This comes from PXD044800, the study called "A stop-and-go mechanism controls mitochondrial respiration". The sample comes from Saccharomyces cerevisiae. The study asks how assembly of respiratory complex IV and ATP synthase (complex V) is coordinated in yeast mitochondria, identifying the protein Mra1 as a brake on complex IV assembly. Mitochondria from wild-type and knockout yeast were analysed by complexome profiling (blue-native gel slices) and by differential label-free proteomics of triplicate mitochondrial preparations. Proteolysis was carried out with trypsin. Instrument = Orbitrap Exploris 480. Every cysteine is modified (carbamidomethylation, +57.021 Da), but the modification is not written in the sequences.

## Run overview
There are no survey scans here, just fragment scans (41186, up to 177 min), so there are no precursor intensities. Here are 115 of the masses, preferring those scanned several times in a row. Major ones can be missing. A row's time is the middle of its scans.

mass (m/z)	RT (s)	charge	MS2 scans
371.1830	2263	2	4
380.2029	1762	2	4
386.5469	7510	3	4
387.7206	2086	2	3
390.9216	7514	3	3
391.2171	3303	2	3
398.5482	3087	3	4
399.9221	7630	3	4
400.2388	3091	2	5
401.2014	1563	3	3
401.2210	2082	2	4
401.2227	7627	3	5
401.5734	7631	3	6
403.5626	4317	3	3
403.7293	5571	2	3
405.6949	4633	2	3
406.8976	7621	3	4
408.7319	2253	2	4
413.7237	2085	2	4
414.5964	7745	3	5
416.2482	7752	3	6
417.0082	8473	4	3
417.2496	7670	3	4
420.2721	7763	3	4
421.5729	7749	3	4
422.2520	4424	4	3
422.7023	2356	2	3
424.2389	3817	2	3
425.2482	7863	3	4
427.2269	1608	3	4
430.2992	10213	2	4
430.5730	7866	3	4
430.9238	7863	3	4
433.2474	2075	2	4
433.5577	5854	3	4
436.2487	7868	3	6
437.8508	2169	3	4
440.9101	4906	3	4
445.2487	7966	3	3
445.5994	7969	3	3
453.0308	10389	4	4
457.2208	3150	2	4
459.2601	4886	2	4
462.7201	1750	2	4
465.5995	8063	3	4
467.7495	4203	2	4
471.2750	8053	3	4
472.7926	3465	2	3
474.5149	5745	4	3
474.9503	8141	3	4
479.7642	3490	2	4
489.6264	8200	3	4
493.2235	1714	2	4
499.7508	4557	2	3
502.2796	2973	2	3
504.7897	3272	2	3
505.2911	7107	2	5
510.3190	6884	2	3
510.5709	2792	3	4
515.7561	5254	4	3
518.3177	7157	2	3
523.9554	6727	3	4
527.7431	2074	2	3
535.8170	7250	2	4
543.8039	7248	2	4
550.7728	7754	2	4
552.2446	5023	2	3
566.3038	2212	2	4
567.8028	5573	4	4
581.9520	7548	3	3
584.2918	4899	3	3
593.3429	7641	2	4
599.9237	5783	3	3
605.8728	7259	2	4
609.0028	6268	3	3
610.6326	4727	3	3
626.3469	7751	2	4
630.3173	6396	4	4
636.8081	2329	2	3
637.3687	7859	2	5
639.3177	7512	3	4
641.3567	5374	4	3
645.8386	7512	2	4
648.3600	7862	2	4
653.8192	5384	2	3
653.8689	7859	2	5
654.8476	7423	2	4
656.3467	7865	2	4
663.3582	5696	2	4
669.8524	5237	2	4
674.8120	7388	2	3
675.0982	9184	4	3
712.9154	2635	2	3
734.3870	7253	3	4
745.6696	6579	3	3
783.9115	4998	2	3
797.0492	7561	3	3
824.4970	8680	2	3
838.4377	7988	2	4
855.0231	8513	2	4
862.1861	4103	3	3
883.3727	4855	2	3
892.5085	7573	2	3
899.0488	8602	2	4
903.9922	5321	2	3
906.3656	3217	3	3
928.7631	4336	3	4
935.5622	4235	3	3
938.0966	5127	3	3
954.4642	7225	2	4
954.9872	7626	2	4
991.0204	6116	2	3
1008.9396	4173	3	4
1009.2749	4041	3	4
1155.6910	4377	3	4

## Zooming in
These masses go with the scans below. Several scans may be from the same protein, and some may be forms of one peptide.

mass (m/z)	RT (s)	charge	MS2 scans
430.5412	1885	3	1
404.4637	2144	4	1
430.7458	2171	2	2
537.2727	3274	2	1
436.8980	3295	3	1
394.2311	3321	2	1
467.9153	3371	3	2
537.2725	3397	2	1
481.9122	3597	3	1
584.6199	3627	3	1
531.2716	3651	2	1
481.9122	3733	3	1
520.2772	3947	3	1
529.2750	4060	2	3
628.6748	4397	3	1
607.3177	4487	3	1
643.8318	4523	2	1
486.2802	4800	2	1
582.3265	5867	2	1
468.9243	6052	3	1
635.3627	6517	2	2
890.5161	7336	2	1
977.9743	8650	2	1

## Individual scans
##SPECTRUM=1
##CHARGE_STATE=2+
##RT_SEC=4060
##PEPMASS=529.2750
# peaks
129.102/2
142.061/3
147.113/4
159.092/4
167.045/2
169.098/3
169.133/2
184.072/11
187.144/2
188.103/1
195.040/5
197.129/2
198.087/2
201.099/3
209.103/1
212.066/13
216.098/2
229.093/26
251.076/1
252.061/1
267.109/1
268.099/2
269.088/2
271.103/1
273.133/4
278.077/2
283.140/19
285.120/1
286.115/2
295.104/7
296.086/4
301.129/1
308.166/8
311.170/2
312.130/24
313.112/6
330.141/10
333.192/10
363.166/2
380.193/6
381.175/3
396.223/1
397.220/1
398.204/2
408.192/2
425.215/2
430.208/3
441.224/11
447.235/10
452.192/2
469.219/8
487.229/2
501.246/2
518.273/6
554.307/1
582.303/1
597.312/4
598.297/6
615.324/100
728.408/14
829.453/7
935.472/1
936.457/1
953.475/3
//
Likeliest peptide: NNTIPANWK - 0.99
From: Mitochondrial inner membrane m-AAA protease component YTA12 (YTA12, P40341)
Identified fragments: 129.102 is y1-H2O, 147.113 is y1, 159.092 is immonium W, 169.098 is internal PA, 188.103 is internal NT-CO, 198.087 is internal NT-H2O, 201.099 is a2, 212.066 is b2-NH3, 216.098 is internal NT, 229.093 is b2, 273.133 is internal NW-CO, 283.140 is internal PAN, 301.129 is internal NW, 308.166 is y5 2+, 312.130 is b3-H2O, 313.112 is b3-NH3, 330.141 is b3, 333.192 is y2, 396.223 is internal IPAN, 425.215 is b4-H2O, 430.208 is y3-NH3, 447.235 is y3, 469.219 is internal PANW, 501.246 is y4-NH3, 518.273 is y4, 598.297 is y5-NH3, 615.324 is y5, 728.408 is y6, 829.453 is y7

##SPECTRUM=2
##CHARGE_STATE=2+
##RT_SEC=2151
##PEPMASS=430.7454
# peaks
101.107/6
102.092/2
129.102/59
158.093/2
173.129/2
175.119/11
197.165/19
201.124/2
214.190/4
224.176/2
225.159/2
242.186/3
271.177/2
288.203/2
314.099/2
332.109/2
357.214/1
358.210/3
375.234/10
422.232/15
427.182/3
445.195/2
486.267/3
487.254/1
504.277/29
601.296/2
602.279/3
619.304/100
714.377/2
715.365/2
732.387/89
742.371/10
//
Likeliest peptide: KIDESIR - 0.99
From: Mitochondrial inner membrane m-AAA protease component YTA12 (YTA12, P40341)
Identified fragments: 101.107 is a1, 158.093 is y1-NH3, 173.129 is internal SI-CO, 175.119 is y1, 201.124 is internal SI, 214.190 is a2, 224.176 is b2-H2O, 225.159 is b2-NH3, 242.186 is b2, 271.177 is y2-NH3, 288.203 is y2, 314.099 is internal DES-H2O, 332.109 is internal DES, 357.214 is b3, 358.210 is y3-NH3, 375.234 is y3, 422.232 is parent-NH3 2+, 445.195 is internal IDES, 486.267 is y4-H2O, 487.254 is y4-NH3, 504.277 is y4, 601.296 is y5-H2O, 602.279 is y5-NH3, 619.304 is y5, 714.377 is y6-H2O, 715.365 is y6-NH3, 732.387 is y6

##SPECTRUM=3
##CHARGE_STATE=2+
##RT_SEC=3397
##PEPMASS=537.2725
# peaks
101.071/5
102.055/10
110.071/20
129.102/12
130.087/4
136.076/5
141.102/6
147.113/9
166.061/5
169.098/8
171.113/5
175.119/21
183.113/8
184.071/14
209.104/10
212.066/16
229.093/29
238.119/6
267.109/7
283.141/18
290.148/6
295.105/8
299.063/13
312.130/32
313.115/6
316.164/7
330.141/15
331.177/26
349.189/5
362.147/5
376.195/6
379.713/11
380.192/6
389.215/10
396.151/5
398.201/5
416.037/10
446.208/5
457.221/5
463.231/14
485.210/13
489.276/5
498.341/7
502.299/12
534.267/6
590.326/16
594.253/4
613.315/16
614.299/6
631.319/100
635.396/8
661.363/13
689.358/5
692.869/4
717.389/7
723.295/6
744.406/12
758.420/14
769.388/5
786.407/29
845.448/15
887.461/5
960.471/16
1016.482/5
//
Relative to scan 1, this peptide measures about 16.00 Da heavier. Shared peaks include scan 1's b2, b3 and y1. Shifted by that mass, divided by the ion's charge: scan 1's y2 to 349.189, y3 to 463.231, y4 to 534.267, y5 to 631.319, y5 2+ to 316.164.
Likeliest peptide: NNTIPANW[+15.9949]K - 0.90
From: Mitochondrial inner membrane m-AAA protease component YTA12 (YTA12, P40341)
Identified fragments: 129.102 is y1-H2O, 130.087 is y1-NH3, 147.113 is y1, 212.066 is b2-NH3, 229.093 is b2, 283.141 is internal PAN, 312.130 is b3-H2O, 313.115 is b3-NH3, 316.164 is y5 2+, 330.141 is b3, 331.177 is y2-H2O, 349.189 is y2, 446.208 is y3-NH3, 463.231 is y3, 534.267 is y4, 614.299 is y5-NH3, 631.319 is y5, 744.406 is y6, 845.448 is y7

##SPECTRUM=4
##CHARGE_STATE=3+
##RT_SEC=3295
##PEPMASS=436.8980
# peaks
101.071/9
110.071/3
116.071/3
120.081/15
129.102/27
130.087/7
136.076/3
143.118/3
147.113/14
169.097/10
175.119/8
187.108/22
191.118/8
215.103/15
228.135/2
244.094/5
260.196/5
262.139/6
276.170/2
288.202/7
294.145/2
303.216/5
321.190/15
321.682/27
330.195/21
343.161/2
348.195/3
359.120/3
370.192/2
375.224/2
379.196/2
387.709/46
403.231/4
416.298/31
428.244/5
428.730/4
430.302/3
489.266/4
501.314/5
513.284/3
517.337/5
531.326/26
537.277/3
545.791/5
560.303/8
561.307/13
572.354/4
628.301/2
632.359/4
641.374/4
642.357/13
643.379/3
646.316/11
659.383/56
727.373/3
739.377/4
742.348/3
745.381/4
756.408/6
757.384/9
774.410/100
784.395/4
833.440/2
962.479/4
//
Likeliest peptide: AFKENSN[+0.9840]SGIIK - 0.80; alternatively AFKEN[+0.9840]SNSGIIK - 0.10
These differ only in where the modification sits.
From: Altered inheritance rate of mitochondria protein 25 (AIM25, P47140)
Identified fragments under the best match: 120.081 is immonium F, 129.102 is y1-H2O, 130.087 is y1-NH3, 147.113 is y1, 191.118 is a2, 260.196 is y2, 430.302 is y4, 517.337 is y5, 537.277 is y10-NH3 2+, 545.791 is y10 2+, 632.359 is y6, 833.440 is y8, 962.479 is y9

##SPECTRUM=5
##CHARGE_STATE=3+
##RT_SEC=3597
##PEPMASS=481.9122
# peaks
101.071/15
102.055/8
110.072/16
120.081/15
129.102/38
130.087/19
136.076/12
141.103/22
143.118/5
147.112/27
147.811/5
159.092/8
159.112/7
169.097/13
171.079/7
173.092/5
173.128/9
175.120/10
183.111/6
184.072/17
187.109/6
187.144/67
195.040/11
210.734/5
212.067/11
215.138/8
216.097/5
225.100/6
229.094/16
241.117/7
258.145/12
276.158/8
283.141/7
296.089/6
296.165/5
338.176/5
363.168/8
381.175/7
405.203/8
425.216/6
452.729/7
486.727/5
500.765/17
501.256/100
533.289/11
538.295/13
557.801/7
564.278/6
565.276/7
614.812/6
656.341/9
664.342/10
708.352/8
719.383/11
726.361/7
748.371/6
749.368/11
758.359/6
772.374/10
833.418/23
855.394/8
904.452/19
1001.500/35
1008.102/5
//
Relative to scan 1, this peptide measures about 386.18 Da heavier. The peaks in common include scan 1's b2 and y1. Shifted by that mass, divided by the ion's charge: that scan's y2 to 719.383 (y5 here), y3 to 833.418 (y6 here), y4 to 904.452 (y7 here), y5 to 1001.500 (y8 here), y5 2+ to 501.256 (y8 2+ here).
Likeliest peptide: NNTIPANWKEQ[+0.9840]K - 0.99
From: Mitochondrial inner membrane m-AAA protease component YTA12 (YTA12, P40341)
Identified fragments: 102.055 is immonium E, 129.102 is y1-H2O, 130.087 is y1-NH3, 141.103 is internal PA-CO, 147.112 is y1, 159.092 is immonium W, 169.097 is internal PA, 187.144 is internal TI-CO, 212.067 is b2-NH3, 215.138 is internal TI, 216.097 is internal NT, 229.094 is b2, 258.145 is y4-H2O 2+, 276.158 is y2, 283.141 is internal PAN, 405.203 is y3, 425.216 is b4-H2O, 452.729 is y7 2+, 501.256 is y8 2+, 533.289 is y4, 557.801 is y9 2+, 656.341 is y11-H2O 2+, 719.383 is y5, 726.361 is internal PANWKE, 833.418 is y6, 904.452 is y7, 1001.500 is y8

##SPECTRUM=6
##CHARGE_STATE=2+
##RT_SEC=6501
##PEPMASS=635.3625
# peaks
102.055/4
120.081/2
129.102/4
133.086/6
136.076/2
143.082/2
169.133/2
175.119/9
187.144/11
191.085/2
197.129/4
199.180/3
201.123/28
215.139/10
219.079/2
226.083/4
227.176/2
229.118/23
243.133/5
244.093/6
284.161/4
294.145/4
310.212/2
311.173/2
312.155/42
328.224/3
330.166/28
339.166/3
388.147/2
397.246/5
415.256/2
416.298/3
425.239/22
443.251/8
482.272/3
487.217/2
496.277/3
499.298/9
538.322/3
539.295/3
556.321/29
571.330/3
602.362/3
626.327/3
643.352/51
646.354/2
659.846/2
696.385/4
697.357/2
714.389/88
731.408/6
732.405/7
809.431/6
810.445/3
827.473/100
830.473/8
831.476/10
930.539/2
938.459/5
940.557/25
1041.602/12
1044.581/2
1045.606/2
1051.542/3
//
Likeliest peptide: DLTILASGPNLR - 0.99
From: Mitochondrial metal transporter 2 (MMT2, Q08970)
Identified fragments: 175.119 is y1, 187.144 is internal LT-CO, 197.129 is internal LT-H2O, 199.180 is internal IL-CO, 201.123 is a2, 215.139 is internal LT, 227.176 is internal IL, 229.118 is b2, 310.212 is internal LTI-H2O, 312.155 is b3-H2O, 328.224 is internal LTI, 330.166 is b3, 415.256 is a4, 425.239 is b4-H2O, 443.251 is b4, 482.272 is y4-NH3, 499.298 is y4, 538.322 is b5-H2O, 539.295 is y5-NH3, 556.321 is y5, 626.327 is y6-NH3, 643.352 is y6, 696.385 is b7-H2O, 697.357 is y7-NH3, 810.445 is y8-NH3, 827.473 is y8, 940.557 is y9, 1041.602 is y10
Likely interfering peptide: ENLEVSGENVVEADLKR, charge 3, m/z 634.32; its peaks: 244.093 is b2, 416.298 is y3, 602.362 is y5, 731.408 is y6, 830.473 is y7

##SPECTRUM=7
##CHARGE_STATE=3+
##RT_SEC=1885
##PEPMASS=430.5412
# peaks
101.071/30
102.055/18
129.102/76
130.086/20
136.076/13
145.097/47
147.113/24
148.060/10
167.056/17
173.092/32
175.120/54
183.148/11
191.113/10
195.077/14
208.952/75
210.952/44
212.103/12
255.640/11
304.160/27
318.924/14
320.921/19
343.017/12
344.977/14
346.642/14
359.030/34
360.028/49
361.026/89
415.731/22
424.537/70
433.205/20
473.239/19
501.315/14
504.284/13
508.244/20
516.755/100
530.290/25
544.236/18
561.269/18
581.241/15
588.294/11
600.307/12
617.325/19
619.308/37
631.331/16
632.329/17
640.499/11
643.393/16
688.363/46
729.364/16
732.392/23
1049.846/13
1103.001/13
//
Likeliest peptide: QESN[+0.9840]RIQEER - 0.98
From: Mitochondrial inner membrane m-AAA protease component YTA12 (YTA12, P40341)
Identified fragments: 101.071 is a1, 102.055 is immonium E, 175.120 is y1, 304.160 is y2, 415.731 is y6 2+, 424.537 is parent-H2O 3+, 433.205 is y3, 473.239 is y7 2+, 508.244 is y8-NH3 2+, 516.755 is y8 2+, 544.236 is y4-NH3, 561.269 is y4, 729.364 is b6

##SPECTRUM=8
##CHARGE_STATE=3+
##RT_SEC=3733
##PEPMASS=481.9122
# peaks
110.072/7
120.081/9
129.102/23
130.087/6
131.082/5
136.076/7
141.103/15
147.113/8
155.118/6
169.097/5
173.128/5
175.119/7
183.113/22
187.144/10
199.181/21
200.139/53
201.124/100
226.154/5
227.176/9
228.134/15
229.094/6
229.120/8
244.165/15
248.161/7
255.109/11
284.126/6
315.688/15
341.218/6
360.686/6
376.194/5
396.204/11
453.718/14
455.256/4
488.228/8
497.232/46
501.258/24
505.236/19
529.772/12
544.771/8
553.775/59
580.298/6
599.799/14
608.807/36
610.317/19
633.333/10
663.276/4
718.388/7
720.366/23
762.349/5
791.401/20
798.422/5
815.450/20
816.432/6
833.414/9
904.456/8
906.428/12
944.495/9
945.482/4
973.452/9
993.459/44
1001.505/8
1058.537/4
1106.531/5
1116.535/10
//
The same precursor as scan 5, but 2 min later. A modification may sit on another residue here, which would move the fragments between the two sites. The peaks in common include scan 5's b2, y1, y6, y7, y8 and y8 2+.
Likeliest peptide: NNTIPAN[+0.9840]WKEQK - 0.80
From: Mitochondrial inner membrane m-AAA protease component YTA12 (YTA12, P40341), if the peptide is right
Identified fragments: 129.102 is y1-H2O, 130.087 is y1-NH3, 147.113 is y1, 229.094 is b2, 501.258 is y8 2+, 718.388 is y5, 833.414 is y6, 904.456 is y7, 1001.505 is y8

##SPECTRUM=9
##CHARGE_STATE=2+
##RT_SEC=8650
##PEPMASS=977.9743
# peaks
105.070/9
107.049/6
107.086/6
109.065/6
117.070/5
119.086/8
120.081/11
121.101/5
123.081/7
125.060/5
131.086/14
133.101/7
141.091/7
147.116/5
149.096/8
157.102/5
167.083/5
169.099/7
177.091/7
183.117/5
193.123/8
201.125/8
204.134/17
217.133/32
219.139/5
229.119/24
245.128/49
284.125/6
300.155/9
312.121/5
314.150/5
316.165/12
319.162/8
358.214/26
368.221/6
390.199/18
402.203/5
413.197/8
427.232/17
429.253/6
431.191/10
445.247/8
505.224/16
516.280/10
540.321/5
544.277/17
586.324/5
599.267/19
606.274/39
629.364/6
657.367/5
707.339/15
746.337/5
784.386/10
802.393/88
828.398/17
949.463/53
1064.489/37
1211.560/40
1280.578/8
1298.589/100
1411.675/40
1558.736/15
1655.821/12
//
Likeliest peptide: IDAPFLSFDFPVTDADGK - 0.99
From: Altered inheritance rate of mitochondria protein 25 (AIM25, P47140)
Identified fragments: 120.081 is immonium F, 201.125 is a2, 204.134 is y2, 217.133 is internal PF-CO, 229.119 is b2, 245.128 is internal PF, 284.125 is internal DAP, 300.155 is b3, 316.165 is internal APF, 319.162 is y3, 358.214 is internal PFL, 390.199 is y4, 429.253 is internal APFL, 431.191 is internal DAPF, 445.247 is internal PFLS, 505.224 is y5, 516.280 is a5, 544.277 is b5, 599.267 is internal PVTDAD, 606.274 is y6, 629.364 is a6, 657.367 is b6, 707.339 is internal PFLSFD, 784.386 is y8-H2O, 802.393 is y8, 828.398 is y15 2+, 949.463 is y9, 1064.489 is y10, 1211.560 is y11, 1280.578 is y12-H2O, 1298.589 is y12, 1411.675 is y13, 1558.736 is y14

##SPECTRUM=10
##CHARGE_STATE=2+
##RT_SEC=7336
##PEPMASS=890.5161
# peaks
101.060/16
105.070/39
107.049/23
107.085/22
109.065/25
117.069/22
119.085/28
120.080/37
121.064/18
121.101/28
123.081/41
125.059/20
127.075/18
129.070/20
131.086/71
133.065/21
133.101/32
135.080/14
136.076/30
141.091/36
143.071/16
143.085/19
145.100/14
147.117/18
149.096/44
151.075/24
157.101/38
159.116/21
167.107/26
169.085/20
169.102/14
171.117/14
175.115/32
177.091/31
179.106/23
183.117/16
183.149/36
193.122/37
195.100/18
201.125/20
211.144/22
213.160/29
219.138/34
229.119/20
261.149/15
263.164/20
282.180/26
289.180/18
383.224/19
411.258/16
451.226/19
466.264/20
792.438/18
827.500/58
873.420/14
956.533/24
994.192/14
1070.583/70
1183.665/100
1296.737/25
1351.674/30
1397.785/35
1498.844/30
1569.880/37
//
Likeliest peptide: PIATTILNEPTVIIER - 0.99
From: Altered inheritance rate of mitochondria protein 25 (AIM25, P47140)
Identified fragments: 183.149 is a2, 211.144 is b2, 282.180 is b3, 383.224 is b4, 411.258 is internal PTVI, 466.264 is b5-H2O, 827.500 is y7, 956.533 is y8, 1070.583 is y9, 1183.665 is y10, 1296.737 is y11, 1397.785 is y12, 1498.844 is y13, 1569.880 is y14

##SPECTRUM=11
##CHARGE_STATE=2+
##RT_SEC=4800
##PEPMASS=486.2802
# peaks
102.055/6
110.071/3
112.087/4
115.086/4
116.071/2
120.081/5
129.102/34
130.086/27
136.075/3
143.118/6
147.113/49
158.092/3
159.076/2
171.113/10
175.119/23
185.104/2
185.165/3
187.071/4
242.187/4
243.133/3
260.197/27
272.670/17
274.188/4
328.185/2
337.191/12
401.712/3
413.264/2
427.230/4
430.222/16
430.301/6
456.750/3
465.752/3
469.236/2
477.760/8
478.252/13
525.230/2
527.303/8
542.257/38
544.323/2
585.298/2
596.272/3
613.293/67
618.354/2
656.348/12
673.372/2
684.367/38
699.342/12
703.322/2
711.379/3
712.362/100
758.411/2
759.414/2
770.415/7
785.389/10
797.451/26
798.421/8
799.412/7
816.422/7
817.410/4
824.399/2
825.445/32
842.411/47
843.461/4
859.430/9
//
Likeliest peptide: [+27.9949]-RLEDAVLK - 0.85
From: Mitochondrial inner membrane m-AAA protease component YTA12 (YTA12, P40341)
Identified fragments: 102.055 is immonium E, 112.087 is immonium R-NH3, 129.102 is y1-H2O, 130.086 is y1-NH3, 143.118 is internal AV-CO, 147.113 is y1, 159.076 is internal DA-CO, 171.113 is internal AV, 185.104 is b1, 187.071 is internal DA, 242.187 is y2-H2O, 243.133 is internal LE, 260.197 is y2, 427.230 is b3, 430.301 is y4, 525.230 is b4-NH3, 542.257 is b4, 585.298 is a5, 596.272 is b5-NH3, 613.293 is b5, 684.367 is a6, 712.362 is b6, 797.451 is a7, 825.445 is b7

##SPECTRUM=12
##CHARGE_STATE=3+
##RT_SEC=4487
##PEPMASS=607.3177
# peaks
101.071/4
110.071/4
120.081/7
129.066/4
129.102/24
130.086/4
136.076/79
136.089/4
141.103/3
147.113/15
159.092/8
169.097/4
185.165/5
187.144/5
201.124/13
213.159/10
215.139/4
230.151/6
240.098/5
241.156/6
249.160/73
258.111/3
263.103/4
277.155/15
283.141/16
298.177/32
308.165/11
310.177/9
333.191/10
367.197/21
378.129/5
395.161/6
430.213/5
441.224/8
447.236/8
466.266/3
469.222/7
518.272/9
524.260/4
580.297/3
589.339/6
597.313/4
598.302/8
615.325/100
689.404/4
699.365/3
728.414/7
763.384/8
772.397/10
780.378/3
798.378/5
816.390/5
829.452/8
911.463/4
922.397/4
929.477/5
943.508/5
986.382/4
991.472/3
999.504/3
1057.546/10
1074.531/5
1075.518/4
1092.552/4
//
Against scan 1, the neutral mass is about 762.40 Da heavier. Recurring here: scan 1's y1, y2, y3, y4, y5, y5 2+, y6 and y7. Moved by the same mass: that scan's b2 to 991.472 (b8 here), b3 to 1092.552 (b9 here).
Likeliest peptide: YIEQTKNNTIPANWK - 0.99
From: Mitochondrial inner membrane m-AAA protease component YTA12 (YTA12, P40341)
Identified fragments: 101.071 is immonium Q, 129.102 is y1-H2O, 130.086 is y1-NH3, 136.076 is immonium Y, 141.103 is internal PA-CO, 147.113 is y1, 159.092 is immonium W, 169.097 is internal PA, 187.144 is internal TI-CO, 215.139 is internal TI, 230.151 is internal TK, 249.160 is a2, 277.155 is b2, 283.141 is internal PAN, 308.165 is y5 2+, 333.191 is y2, 430.213 is y3-NH3, 447.236 is y3, 469.222 is internal PANW, 518.272 is y4, 598.302 is y5-NH3, 615.325 is y5, 699.365 is y12-NH3 2+, 728.414 is y6, 763.384 is b6, 772.397 is y13 2+, 829.452 is y7, 943.508 is y8, 991.472 is b8, 1057.546 is y9, 1074.531 is b9-H2O, 1075.518 is b9-NH3, 1092.552 is b9

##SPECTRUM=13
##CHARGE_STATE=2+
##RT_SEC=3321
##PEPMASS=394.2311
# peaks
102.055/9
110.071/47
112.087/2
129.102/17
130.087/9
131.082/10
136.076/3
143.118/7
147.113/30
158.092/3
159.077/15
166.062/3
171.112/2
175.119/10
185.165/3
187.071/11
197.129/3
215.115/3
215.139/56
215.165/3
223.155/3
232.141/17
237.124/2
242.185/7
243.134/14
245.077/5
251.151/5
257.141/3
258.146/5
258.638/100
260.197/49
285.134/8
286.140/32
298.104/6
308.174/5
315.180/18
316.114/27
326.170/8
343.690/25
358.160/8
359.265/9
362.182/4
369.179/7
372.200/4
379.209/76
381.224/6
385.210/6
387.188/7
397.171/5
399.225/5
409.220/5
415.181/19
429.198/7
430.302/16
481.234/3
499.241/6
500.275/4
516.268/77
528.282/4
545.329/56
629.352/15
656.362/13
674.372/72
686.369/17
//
Compared with scan 11, this peptide measures about 184.10 Da lighter. The peaks in common include that scan's y1, y2 and y4. Shifted by that mass: that scan's b3 to 243.134 (b2 here), b4 to 358.160 (b3 here), b5 to 429.198 (b4 here).
Likeliest peptide: LEDAVLK - 0.99
From: Mitochondrial inner membrane m-AAA protease component YTA12 (YTA12, P40341)
Identified fragments: 102.055 is immonium E, 129.102 is y1-H2O, 130.087 is y1-NH3, 147.113 is y1, 215.139 is a2, 242.185 is y2-H2O, 243.134 is b2, 260.197 is y2, 286.140 is internal DAV, 298.104 is internal EDA-H2O, 316.114 is internal EDA, 358.160 is b3, 359.265 is y3, 399.225 is internal DAVL, 415.181 is internal EDAV, 429.198 is b4, 430.302 is y4, 545.329 is y5, 656.362 is y6-H2O, 674.372 is y6
Likely interfering peptide: TGLHFGR, charge 2, m/z 394.21; its peaks: 159.077 is b2, 175.119 is y1, 232.141 is y2, 379.209 is y3, 409.220 is b4, 516.268 is y4, 629.352 is y5, 686.369 is y6

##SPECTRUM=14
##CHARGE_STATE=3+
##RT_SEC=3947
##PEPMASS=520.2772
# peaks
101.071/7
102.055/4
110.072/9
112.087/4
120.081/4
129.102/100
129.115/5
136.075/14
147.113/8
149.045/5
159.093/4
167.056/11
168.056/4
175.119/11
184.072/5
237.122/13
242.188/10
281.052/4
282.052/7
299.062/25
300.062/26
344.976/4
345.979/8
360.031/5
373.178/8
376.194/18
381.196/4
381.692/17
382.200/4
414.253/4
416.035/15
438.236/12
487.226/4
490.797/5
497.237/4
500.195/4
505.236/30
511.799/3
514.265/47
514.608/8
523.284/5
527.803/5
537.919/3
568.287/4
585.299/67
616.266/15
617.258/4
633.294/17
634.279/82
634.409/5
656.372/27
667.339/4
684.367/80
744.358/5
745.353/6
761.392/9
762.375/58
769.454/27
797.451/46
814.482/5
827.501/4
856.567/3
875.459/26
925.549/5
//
Likeliest peptide: RLEDAVLKQ[+0.9840]ESNR - 0.99
From: Mitochondrial inner membrane m-AAA protease component YTA12 (YTA12, P40341)
Identified fragments: 102.055 is immonium E, 112.087 is immonium R-NH3, 129.115 is a1, 175.119 is y1, 242.188 is internal LK, 373.178 is y6-NH3 2+, 376.194 is y3, 381.692 is y6 2+, 438.236 is y7 2+, 487.226 is y4-H2O, 497.237 is b4-NH3, 505.236 is y4, 514.265 is b4, 523.284 is y9 2+, 527.803 is b9 2+, 585.299 is b5, 616.266 is y5-H2O, 617.258 is y5-NH3, 634.279 is y5, 656.372 is a6, 667.339 is b6-NH3, 684.367 is b6, 744.358 is y6-H2O, 745.353 is y6-NH3, 762.375 is y6, 769.454 is a7, 797.451 is b7, 875.459 is y7, 925.549 is b8

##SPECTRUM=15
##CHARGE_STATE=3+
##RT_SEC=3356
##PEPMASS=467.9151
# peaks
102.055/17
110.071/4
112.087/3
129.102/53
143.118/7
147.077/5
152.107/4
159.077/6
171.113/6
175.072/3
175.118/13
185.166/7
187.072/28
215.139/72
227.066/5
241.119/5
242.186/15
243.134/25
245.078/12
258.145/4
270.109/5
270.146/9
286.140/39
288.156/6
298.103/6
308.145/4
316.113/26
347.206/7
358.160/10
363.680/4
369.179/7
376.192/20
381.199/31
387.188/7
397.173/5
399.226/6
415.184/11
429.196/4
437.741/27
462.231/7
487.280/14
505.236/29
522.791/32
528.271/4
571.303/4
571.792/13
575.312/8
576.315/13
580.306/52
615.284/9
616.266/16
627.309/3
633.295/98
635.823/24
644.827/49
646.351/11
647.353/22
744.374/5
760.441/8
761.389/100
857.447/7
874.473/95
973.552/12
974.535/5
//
Relative to scan 13, the neutral mass is about 614.28 Da heavier. Recurring here: that scan's b2, b3 and b4. Shifted by that mass: scan 13's y1 to 761.389 (y6 here), y2 to 874.473 (y7 here).
Likeliest peptide: LEDAVLKQESNR - 0.99
From: Mitochondrial inner membrane m-AAA protease component YTA12 (YTA12, P40341)
Identified fragments: 102.055 is immonium E, 112.087 is immonium R-NH3, 143.118 is internal AV-CO, 159.077 is internal DA-CO, 171.113 is internal AV, 175.118 is y1, 187.072 is internal DA, 215.139 is a2, 227.066 is internal ED-H2O, 242.186 is internal LK, 243.134 is b2, 245.078 is internal ED, 286.140 is internal DAV, 298.103 is internal EDA-H2O, 308.145 is y5-H2O 2+, 316.113 is internal EDA, 358.160 is b3, 376.192 is y3, 381.199 is y6 2+, 399.226 is internal DAVL, 415.184 is internal EDAV, 429.196 is b4, 437.741 is y7 2+, 505.236 is y4, 522.791 is y9 2+, 528.271 is b5, 571.303 is y10-H2O 2+, 571.792 is y10-NH3 2+, 580.306 is y10 2+, 615.284 is y5-H2O, 616.266 is y5-NH3, 633.295 is y5, 635.823 is y11-H2O 2+, 644.827 is y11 2+, 761.389 is y6, 857.447 is y7-NH3, 874.473 is y7
Likely interfering peptide: SSLALDTAR, charge 2, m/z 467.25; its peaks: 175.072 is b2, 288.156 is b3, 347.206 is y3, 462.231 is y4, 575.312 is y5, 646.351 is y6

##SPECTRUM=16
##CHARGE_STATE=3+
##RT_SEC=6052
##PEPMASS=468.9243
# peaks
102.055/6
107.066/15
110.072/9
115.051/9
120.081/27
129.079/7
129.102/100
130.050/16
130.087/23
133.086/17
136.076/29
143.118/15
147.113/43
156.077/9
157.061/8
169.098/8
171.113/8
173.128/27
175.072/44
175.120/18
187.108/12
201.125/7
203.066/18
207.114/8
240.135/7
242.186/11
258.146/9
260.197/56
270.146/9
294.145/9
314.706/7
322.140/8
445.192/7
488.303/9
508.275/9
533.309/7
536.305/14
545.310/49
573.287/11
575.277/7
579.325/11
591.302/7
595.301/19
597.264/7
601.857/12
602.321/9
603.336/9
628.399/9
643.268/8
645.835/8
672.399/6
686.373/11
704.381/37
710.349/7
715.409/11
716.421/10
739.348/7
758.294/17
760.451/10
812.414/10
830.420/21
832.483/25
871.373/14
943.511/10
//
Likeliest peptide: DSIGSLKTDLDLK - 0.99
From: Mitochondrial metal transporter 2 (MMT2, Q08970)
Identified fragments: 129.102 is y1-H2O, 130.087 is y1-NH3, 147.113 is y1, 175.072 is a2, 203.066 is b2, 240.135 is internal SIG-H2O, 242.186 is y2-H2O, 258.146 is internal SIG, 260.197 is y2, 445.192 is internal TDLD, 488.303 is y4, 536.305 is y10-H2O 2+, 545.310 is y10 2+, 573.287 is b6, 601.857 is y11 2+, 603.336 is y5, 686.373 is y6-H2O, 704.381 is y6, 832.483 is y7

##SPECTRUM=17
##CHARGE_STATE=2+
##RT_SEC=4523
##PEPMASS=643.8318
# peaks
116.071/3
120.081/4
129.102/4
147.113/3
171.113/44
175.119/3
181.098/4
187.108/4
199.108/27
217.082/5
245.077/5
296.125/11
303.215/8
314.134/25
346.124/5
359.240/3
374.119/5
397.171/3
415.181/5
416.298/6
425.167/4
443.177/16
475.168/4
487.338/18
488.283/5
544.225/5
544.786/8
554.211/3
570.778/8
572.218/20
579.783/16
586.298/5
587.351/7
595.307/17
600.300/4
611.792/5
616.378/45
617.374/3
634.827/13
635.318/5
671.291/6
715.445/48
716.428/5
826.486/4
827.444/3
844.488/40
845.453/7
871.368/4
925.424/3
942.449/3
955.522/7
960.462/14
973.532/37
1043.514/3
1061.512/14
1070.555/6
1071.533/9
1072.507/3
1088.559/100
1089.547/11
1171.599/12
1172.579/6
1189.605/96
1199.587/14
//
Likeliest peptide: PTDEEVEAIRK - 0.99
From: Mitochondrial inner membrane m-AAA protease component YTA12 (YTA12, P40341)
Identified fragments: 129.102 is y1-H2O, 147.113 is y1, 171.113 is a2, 181.098 is b2-H2O, 199.108 is b2, 217.082 is internal TD, 245.077 is internal DE, 296.125 is b3-H2O, 303.215 is y2, 314.134 is b3, 346.124 is internal TDE, 374.119 is internal DEE, 415.181 is a4, 416.298 is y3, 425.167 is b4-H2O, 443.177 is b4, 475.168 is internal TDEE, 487.338 is y4, 544.225 is a5, 544.786 is y9 2+, 554.211 is b5-H2O, 570.778 is b10 2+, 572.218 is b5, 586.298 is y10-H2O 2+, 595.307 is y10 2+, 616.378 is y5, 634.827 is parent-H2O 2+, 635.318 is parent-NH3 2+, 671.291 is b6, 715.445 is y6, 826.486 is y7-H2O, 844.488 is y7, 871.368 is b8, 955.522 is y8-H2O, 973.532 is y8, 1070.555 is y9-H2O, 1071.533 is y9-NH3, 1088.559 is y9, 1171.599 is y10-H2O, 1172.579 is y10-NH3, 1189.605 is y10

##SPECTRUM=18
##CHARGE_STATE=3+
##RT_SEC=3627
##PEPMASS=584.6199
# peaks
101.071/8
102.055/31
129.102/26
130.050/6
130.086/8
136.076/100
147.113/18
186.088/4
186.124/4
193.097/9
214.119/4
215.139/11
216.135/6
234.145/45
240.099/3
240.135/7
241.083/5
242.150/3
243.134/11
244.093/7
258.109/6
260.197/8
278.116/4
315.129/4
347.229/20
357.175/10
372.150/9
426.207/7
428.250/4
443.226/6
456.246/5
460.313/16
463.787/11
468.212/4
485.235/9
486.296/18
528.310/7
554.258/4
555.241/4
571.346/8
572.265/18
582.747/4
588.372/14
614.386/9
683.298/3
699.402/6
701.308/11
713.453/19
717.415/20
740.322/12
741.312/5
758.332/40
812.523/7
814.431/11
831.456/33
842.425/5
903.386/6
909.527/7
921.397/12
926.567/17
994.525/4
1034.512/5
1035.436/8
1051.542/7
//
Likeliest peptide: KEGQEEGYNEQLISK - 0.99
From: Mitochondrial metal transporter 2 (MMT2, Q08970)
Identified fragments: 101.071 is immonium Q, 102.055 is immonium E, 129.102 is y1-H2O, 130.086 is y1-NH3, 136.076 is immonium Y, 147.113 is y1, 186.088 is internal GQ, 216.135 is y2-H2O, 234.145 is y2, 240.099 is internal QE-H2O, 240.135 is b2-H2O, 242.150 is internal QL, 244.093 is internal NE, 258.109 is internal QE, 278.116 is internal YN, 315.129 is internal EGQ, 347.229 is y3, 372.150 is internal NEQ, 443.226 is b4, 460.313 is y4, 485.235 is internal NEQL, 554.258 is b5-H2O, 555.241 is b5-NH3, 571.346 is y5-NH3, 572.265 is b5, 582.747 is b10 2+, 588.372 is y5, 683.298 is b6-H2O, 699.402 is y6-H2O, 701.308 is b6, 717.415 is y6, 740.322 is b7-H2O, 741.312 is b7-NH3, 758.332 is b7, 814.431 is y7-NH3, 831.456 is y7, 903.386 is b8-H2O, 921.397 is b8, 994.525 is y8, 1034.512 is y9-NH3, 1035.436 is b9, 1051.542 is y9

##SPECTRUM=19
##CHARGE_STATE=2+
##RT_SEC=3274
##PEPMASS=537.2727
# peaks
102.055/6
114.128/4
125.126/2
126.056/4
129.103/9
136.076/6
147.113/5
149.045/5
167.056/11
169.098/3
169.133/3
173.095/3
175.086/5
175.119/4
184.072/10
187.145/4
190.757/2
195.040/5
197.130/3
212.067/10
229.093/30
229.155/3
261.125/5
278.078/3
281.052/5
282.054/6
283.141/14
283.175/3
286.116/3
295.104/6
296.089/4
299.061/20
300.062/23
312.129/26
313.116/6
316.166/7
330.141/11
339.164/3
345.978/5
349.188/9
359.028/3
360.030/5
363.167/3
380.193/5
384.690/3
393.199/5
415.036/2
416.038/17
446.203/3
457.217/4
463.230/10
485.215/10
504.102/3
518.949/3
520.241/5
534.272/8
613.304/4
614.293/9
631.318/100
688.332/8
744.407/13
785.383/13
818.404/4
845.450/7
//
Same precursor as scan 3, but 2 min earlier. The peaks in common include scan 3's y1, y2, y3, y4, y5, y5 2+, y6 and y7.
Likeliest peptide: NNTIPANW[+15.9949]K - 0.90
From: Mitochondrial inner membrane m-AAA protease component YTA12 (YTA12, P40341)
Identified fragments: 129.103 is y1-H2O, 147.113 is y1, 169.098 is internal PA, 212.067 is b2-NH3, 229.093 is b2, 283.141 is internal PAN, 312.129 is b3-H2O, 313.116 is b3-NH3, 316.166 is y5 2+, 330.141 is b3, 349.188 is y2, 446.203 is y3-NH3, 463.230 is y3, 485.215 is internal PANW[+15.9949], 534.272 is y4, 614.293 is y5-NH3, 631.318 is y5, 744.407 is y6, 845.450 is y7

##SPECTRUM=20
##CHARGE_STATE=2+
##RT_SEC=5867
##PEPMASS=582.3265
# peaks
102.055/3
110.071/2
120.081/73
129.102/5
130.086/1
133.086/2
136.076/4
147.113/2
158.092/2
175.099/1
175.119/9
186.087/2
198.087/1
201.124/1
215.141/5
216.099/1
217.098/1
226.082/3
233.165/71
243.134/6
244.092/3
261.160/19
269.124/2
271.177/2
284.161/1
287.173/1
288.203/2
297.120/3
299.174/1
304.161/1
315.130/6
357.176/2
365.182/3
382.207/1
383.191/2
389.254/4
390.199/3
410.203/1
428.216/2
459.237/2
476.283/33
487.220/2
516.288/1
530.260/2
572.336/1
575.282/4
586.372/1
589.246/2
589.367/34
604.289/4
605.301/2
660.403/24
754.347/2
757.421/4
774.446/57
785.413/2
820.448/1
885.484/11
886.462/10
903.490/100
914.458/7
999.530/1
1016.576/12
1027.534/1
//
Likeliest peptide: FLENAISTIR - 0.99
From: Mitochondrial metal transporter 2 (MMT2, Q08970)
Identified fragments: 102.055 is immonium E, 120.081 is immonium F, 158.092 is y1-NH3, 175.119 is y1, 186.087 is internal NA, 201.124 is internal IS, 215.141 is internal TI, 216.099 is internal EN-CO, 226.082 is internal EN-H2O, 233.165 is a2, 243.134 is internal LE, 244.092 is internal EN, 261.160 is b2, 271.177 is y2-NH3, 288.203 is y2, 297.120 is internal ENA-H2O, 315.130 is internal ENA, 357.176 is internal LEN, 389.254 is y3, 390.199 is b3, 428.216 is internal LENA, 476.283 is y4, 487.220 is b4-NH3, 572.336 is y5-NH3, 575.282 is b5, 589.367 is y5, 660.403 is y6, 757.421 is y7-NH3, 774.446 is y7, 885.484 is y8-H2O, 886.462 is y8-NH3, 903.490 is y8, 1016.576 is y9

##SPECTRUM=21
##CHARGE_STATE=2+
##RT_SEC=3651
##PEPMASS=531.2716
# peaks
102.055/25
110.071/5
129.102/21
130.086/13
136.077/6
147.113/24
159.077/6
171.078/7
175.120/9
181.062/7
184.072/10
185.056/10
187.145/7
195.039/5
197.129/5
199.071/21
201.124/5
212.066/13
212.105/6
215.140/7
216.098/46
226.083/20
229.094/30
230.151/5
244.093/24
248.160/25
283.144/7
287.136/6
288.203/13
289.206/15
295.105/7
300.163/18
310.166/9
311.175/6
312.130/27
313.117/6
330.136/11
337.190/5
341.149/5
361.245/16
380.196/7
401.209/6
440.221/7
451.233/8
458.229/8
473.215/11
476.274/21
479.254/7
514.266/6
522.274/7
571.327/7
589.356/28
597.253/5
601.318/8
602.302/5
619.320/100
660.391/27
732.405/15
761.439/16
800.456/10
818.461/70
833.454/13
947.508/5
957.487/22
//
Against scan 1, the neutral mass is about 3.99 Da heavier. Recurring here: that scan's b2, b3 and y1. Shifted by that mass, divided by the ion's charge: scan 1's y2 to 337.190, y3 to 451.233, y4 to 522.274, y5 to 619.320, y5 2+ to 310.166.
Likeliest peptide: NNTIPANW[+3.9949]K - 0.90
From: Mitochondrial inner membrane m-AAA protease component YTA12 (YTA12, P40341)
Identified fragments: 129.102 is y1-H2O, 130.086 is y1-NH3, 147.113 is y1, 212.066 is b2-NH3, 229.094 is b2, 310.166 is y5 2+, 312.130 is b3-H2O, 313.117 is b3-NH3, 330.136 is b3, 337.190 is y2, 451.233 is y3, 473.215 is internal PANW[+3.9949], 522.274 is y4, 602.302 is y5-NH3, 619.320 is y5, 732.405 is y6, 833.454 is y7, 947.508 is y8

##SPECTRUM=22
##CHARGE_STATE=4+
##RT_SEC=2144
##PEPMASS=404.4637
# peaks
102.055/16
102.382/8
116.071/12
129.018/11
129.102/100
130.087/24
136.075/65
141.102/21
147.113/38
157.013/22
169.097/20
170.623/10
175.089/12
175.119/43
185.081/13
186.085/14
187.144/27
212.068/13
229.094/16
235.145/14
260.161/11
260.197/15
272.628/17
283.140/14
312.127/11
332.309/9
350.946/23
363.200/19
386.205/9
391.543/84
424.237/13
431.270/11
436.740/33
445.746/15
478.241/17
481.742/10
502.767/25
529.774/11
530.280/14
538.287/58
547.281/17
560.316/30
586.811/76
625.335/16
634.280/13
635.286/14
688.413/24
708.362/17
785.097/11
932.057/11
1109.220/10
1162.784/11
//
Compared with scan 19, the neutral mass is about 541.29 Da heavier. The peaks in common include that scan's b2. Moved by the same mass, divided by the ion's charge: that scan's y1 to 688.413 (y5 here), y5 2+ to 586.811 (y9 2+ here).
Likeliest peptide: NNTIPANW[+15.9949]KEQKR - 0.90
From: Mitochondrial inner membrane m-AAA protease component YTA12 (YTA12, P40341)
Identified fragments: 102.055 is immonium E, 175.119 is y1, 212.068 is b2-NH3, 229.094 is b2, 283.140 is internal PAN, 312.127 is b3-H2O, 386.205 is internal KEQ, 391.543 is y9 3+, 431.270 is y3, 436.740 is y6-H2O 2+, 445.746 is y6 2+, 502.767 is y7 2+, 529.774 is y8-NH3 2+, 530.280 is y8-NH3 2+ M+1, 538.287 is y8 2+, 560.316 is y4, 586.811 is y9 2+, 688.413 is y5

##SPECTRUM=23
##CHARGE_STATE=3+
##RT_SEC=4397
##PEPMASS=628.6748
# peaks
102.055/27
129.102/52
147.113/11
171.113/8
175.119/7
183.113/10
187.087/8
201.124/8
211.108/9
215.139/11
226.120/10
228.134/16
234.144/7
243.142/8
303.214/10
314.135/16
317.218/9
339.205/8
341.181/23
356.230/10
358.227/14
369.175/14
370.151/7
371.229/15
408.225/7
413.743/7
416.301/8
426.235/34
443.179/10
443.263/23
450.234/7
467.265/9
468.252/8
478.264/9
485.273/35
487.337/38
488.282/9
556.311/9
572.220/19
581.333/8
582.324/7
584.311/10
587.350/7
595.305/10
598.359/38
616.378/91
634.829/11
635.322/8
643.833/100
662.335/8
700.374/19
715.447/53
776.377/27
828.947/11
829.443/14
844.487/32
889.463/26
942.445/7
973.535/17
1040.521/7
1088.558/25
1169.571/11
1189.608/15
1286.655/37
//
Compared with scan 17, this peptide measures about 597.35 Da heavier. Shared peaks include that scan's y4, y5, y6, y7, y8, y9, y10 and y10 2+. Shifted by that mass: scan 17's b4 to 1040.521 (b9 here), b5 to 1169.571 (b10 here).
Likeliest peptide: LNKEIPTDEEVEAIRK - 0.99
From: Mitochondrial inner membrane m-AAA protease component YTA12 (YTA12, P40341)
Identified fragments: 102.055 is immonium E, 129.102 is y1-H2O, 147.113 is y1, 211.108 is b2-NH3, 228.134 is b2, 243.142 is b4 2+, 303.214 is y2, 314.135 is internal PTD, 339.205 is b3-NH3, 356.230 is b3, 358.227 is y6 2+, 371.229 is internal KEI, 413.743 is y7-H2O 2+, 416.301 is y3, 443.179 is internal PTDE, 467.265 is b4-H2O, 468.252 is b4-NH3, 478.264 is y8-H2O 2+, 485.273 is b4, 487.337 is y4, 572.220 is internal PTDEE, 581.333 is b5-NH3, 595.305 is y10 2+, 598.359 is b5, 616.378 is y5, 634.829 is b11 2+, 635.322 is y11-NH3 2+, 643.833 is y11 2+, 700.374 is y12 2+, 715.447 is y6, 828.947 is y14 2+, 829.443 is y14 2+ M+1, 844.487 is y7, 973.535 is y8, 1040.521 is b9, 1088.558 is y9, 1169.571 is b10, 1189.608 is y10, 1286.655 is y11

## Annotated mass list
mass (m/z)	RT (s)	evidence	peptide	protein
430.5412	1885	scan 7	QESN[+0.9840]RIQEER	YTA12
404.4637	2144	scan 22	NNTIPANW[+15.9949]KEQKR	YTA12
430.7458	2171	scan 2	KIDESIR	YTA12
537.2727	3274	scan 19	NNTIPANW[+15.9949]K	YTA12
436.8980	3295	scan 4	AFKENSN[+0.9840]SGIIK (site uncertain)	AIM25
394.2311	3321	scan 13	LEDAVLK	YTA12
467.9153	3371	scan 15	LEDAVLKQESNR	YTA12
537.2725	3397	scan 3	NNTIPANW[+15.9949]K	YTA12
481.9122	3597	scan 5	NNTIPANWKEQ[+0.9840]K	YTA12
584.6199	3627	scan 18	KEGQEEGYNEQLISK	MMT2
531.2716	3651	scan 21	NNTIPANW[+3.9949]K	YTA12
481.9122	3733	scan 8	NNTIPAN[+0.9840]WKEQK (uncertain)	YTA12, if the peptide is right
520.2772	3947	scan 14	RLEDAVLKQ[+0.9840]ESNR	YTA12
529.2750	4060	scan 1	NNTIPANWK	YTA12
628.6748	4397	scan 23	LNKEIPTDEEVEAIRK	YTA12
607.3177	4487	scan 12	YIEQTKNNTIPANWK	YTA12
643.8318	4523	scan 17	PTDEEVEAIRK	YTA12
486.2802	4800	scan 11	[+27.9949]-RLEDAVLK	YTA12
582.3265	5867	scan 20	FLENAISTIR	MMT2
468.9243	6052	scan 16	DSIGSLKTDLDLK	MMT2
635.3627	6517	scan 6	DLTILASGPNLR	MMT2
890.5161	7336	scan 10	PIATTILNEPTVIIER	AIM25
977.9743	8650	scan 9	IDAPFLSFDFPVTDADGK	AIM25

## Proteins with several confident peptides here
- Scans 1, 2, 3, 5, 7, 11, 12, 13, 14, 15, 17, 19, 21, 22 and 23: 12 peptides of Mitochondrial inner membrane m-AAA protease component YTA12 (YTA12, P40341). These scans cover residues 60-75 and 80-123 of its 825 residues. Scan 8 may belong here too.
- Scans 4, 9 and 10: 3 peptides of Altered inheritance rate of mitochondria protein 25 (AIM25, P47140). These scans cover residues 55-66, 70-85 and 224-241 of its 327 residues.
- Scans 6, 16, 18 and 20: 4 peptides of Mitochondrial metal transporter 2 (MMT2, Q08970). These scans cover residues 57-71, 371-383, 390-401 and 421-430 of its 484 residues.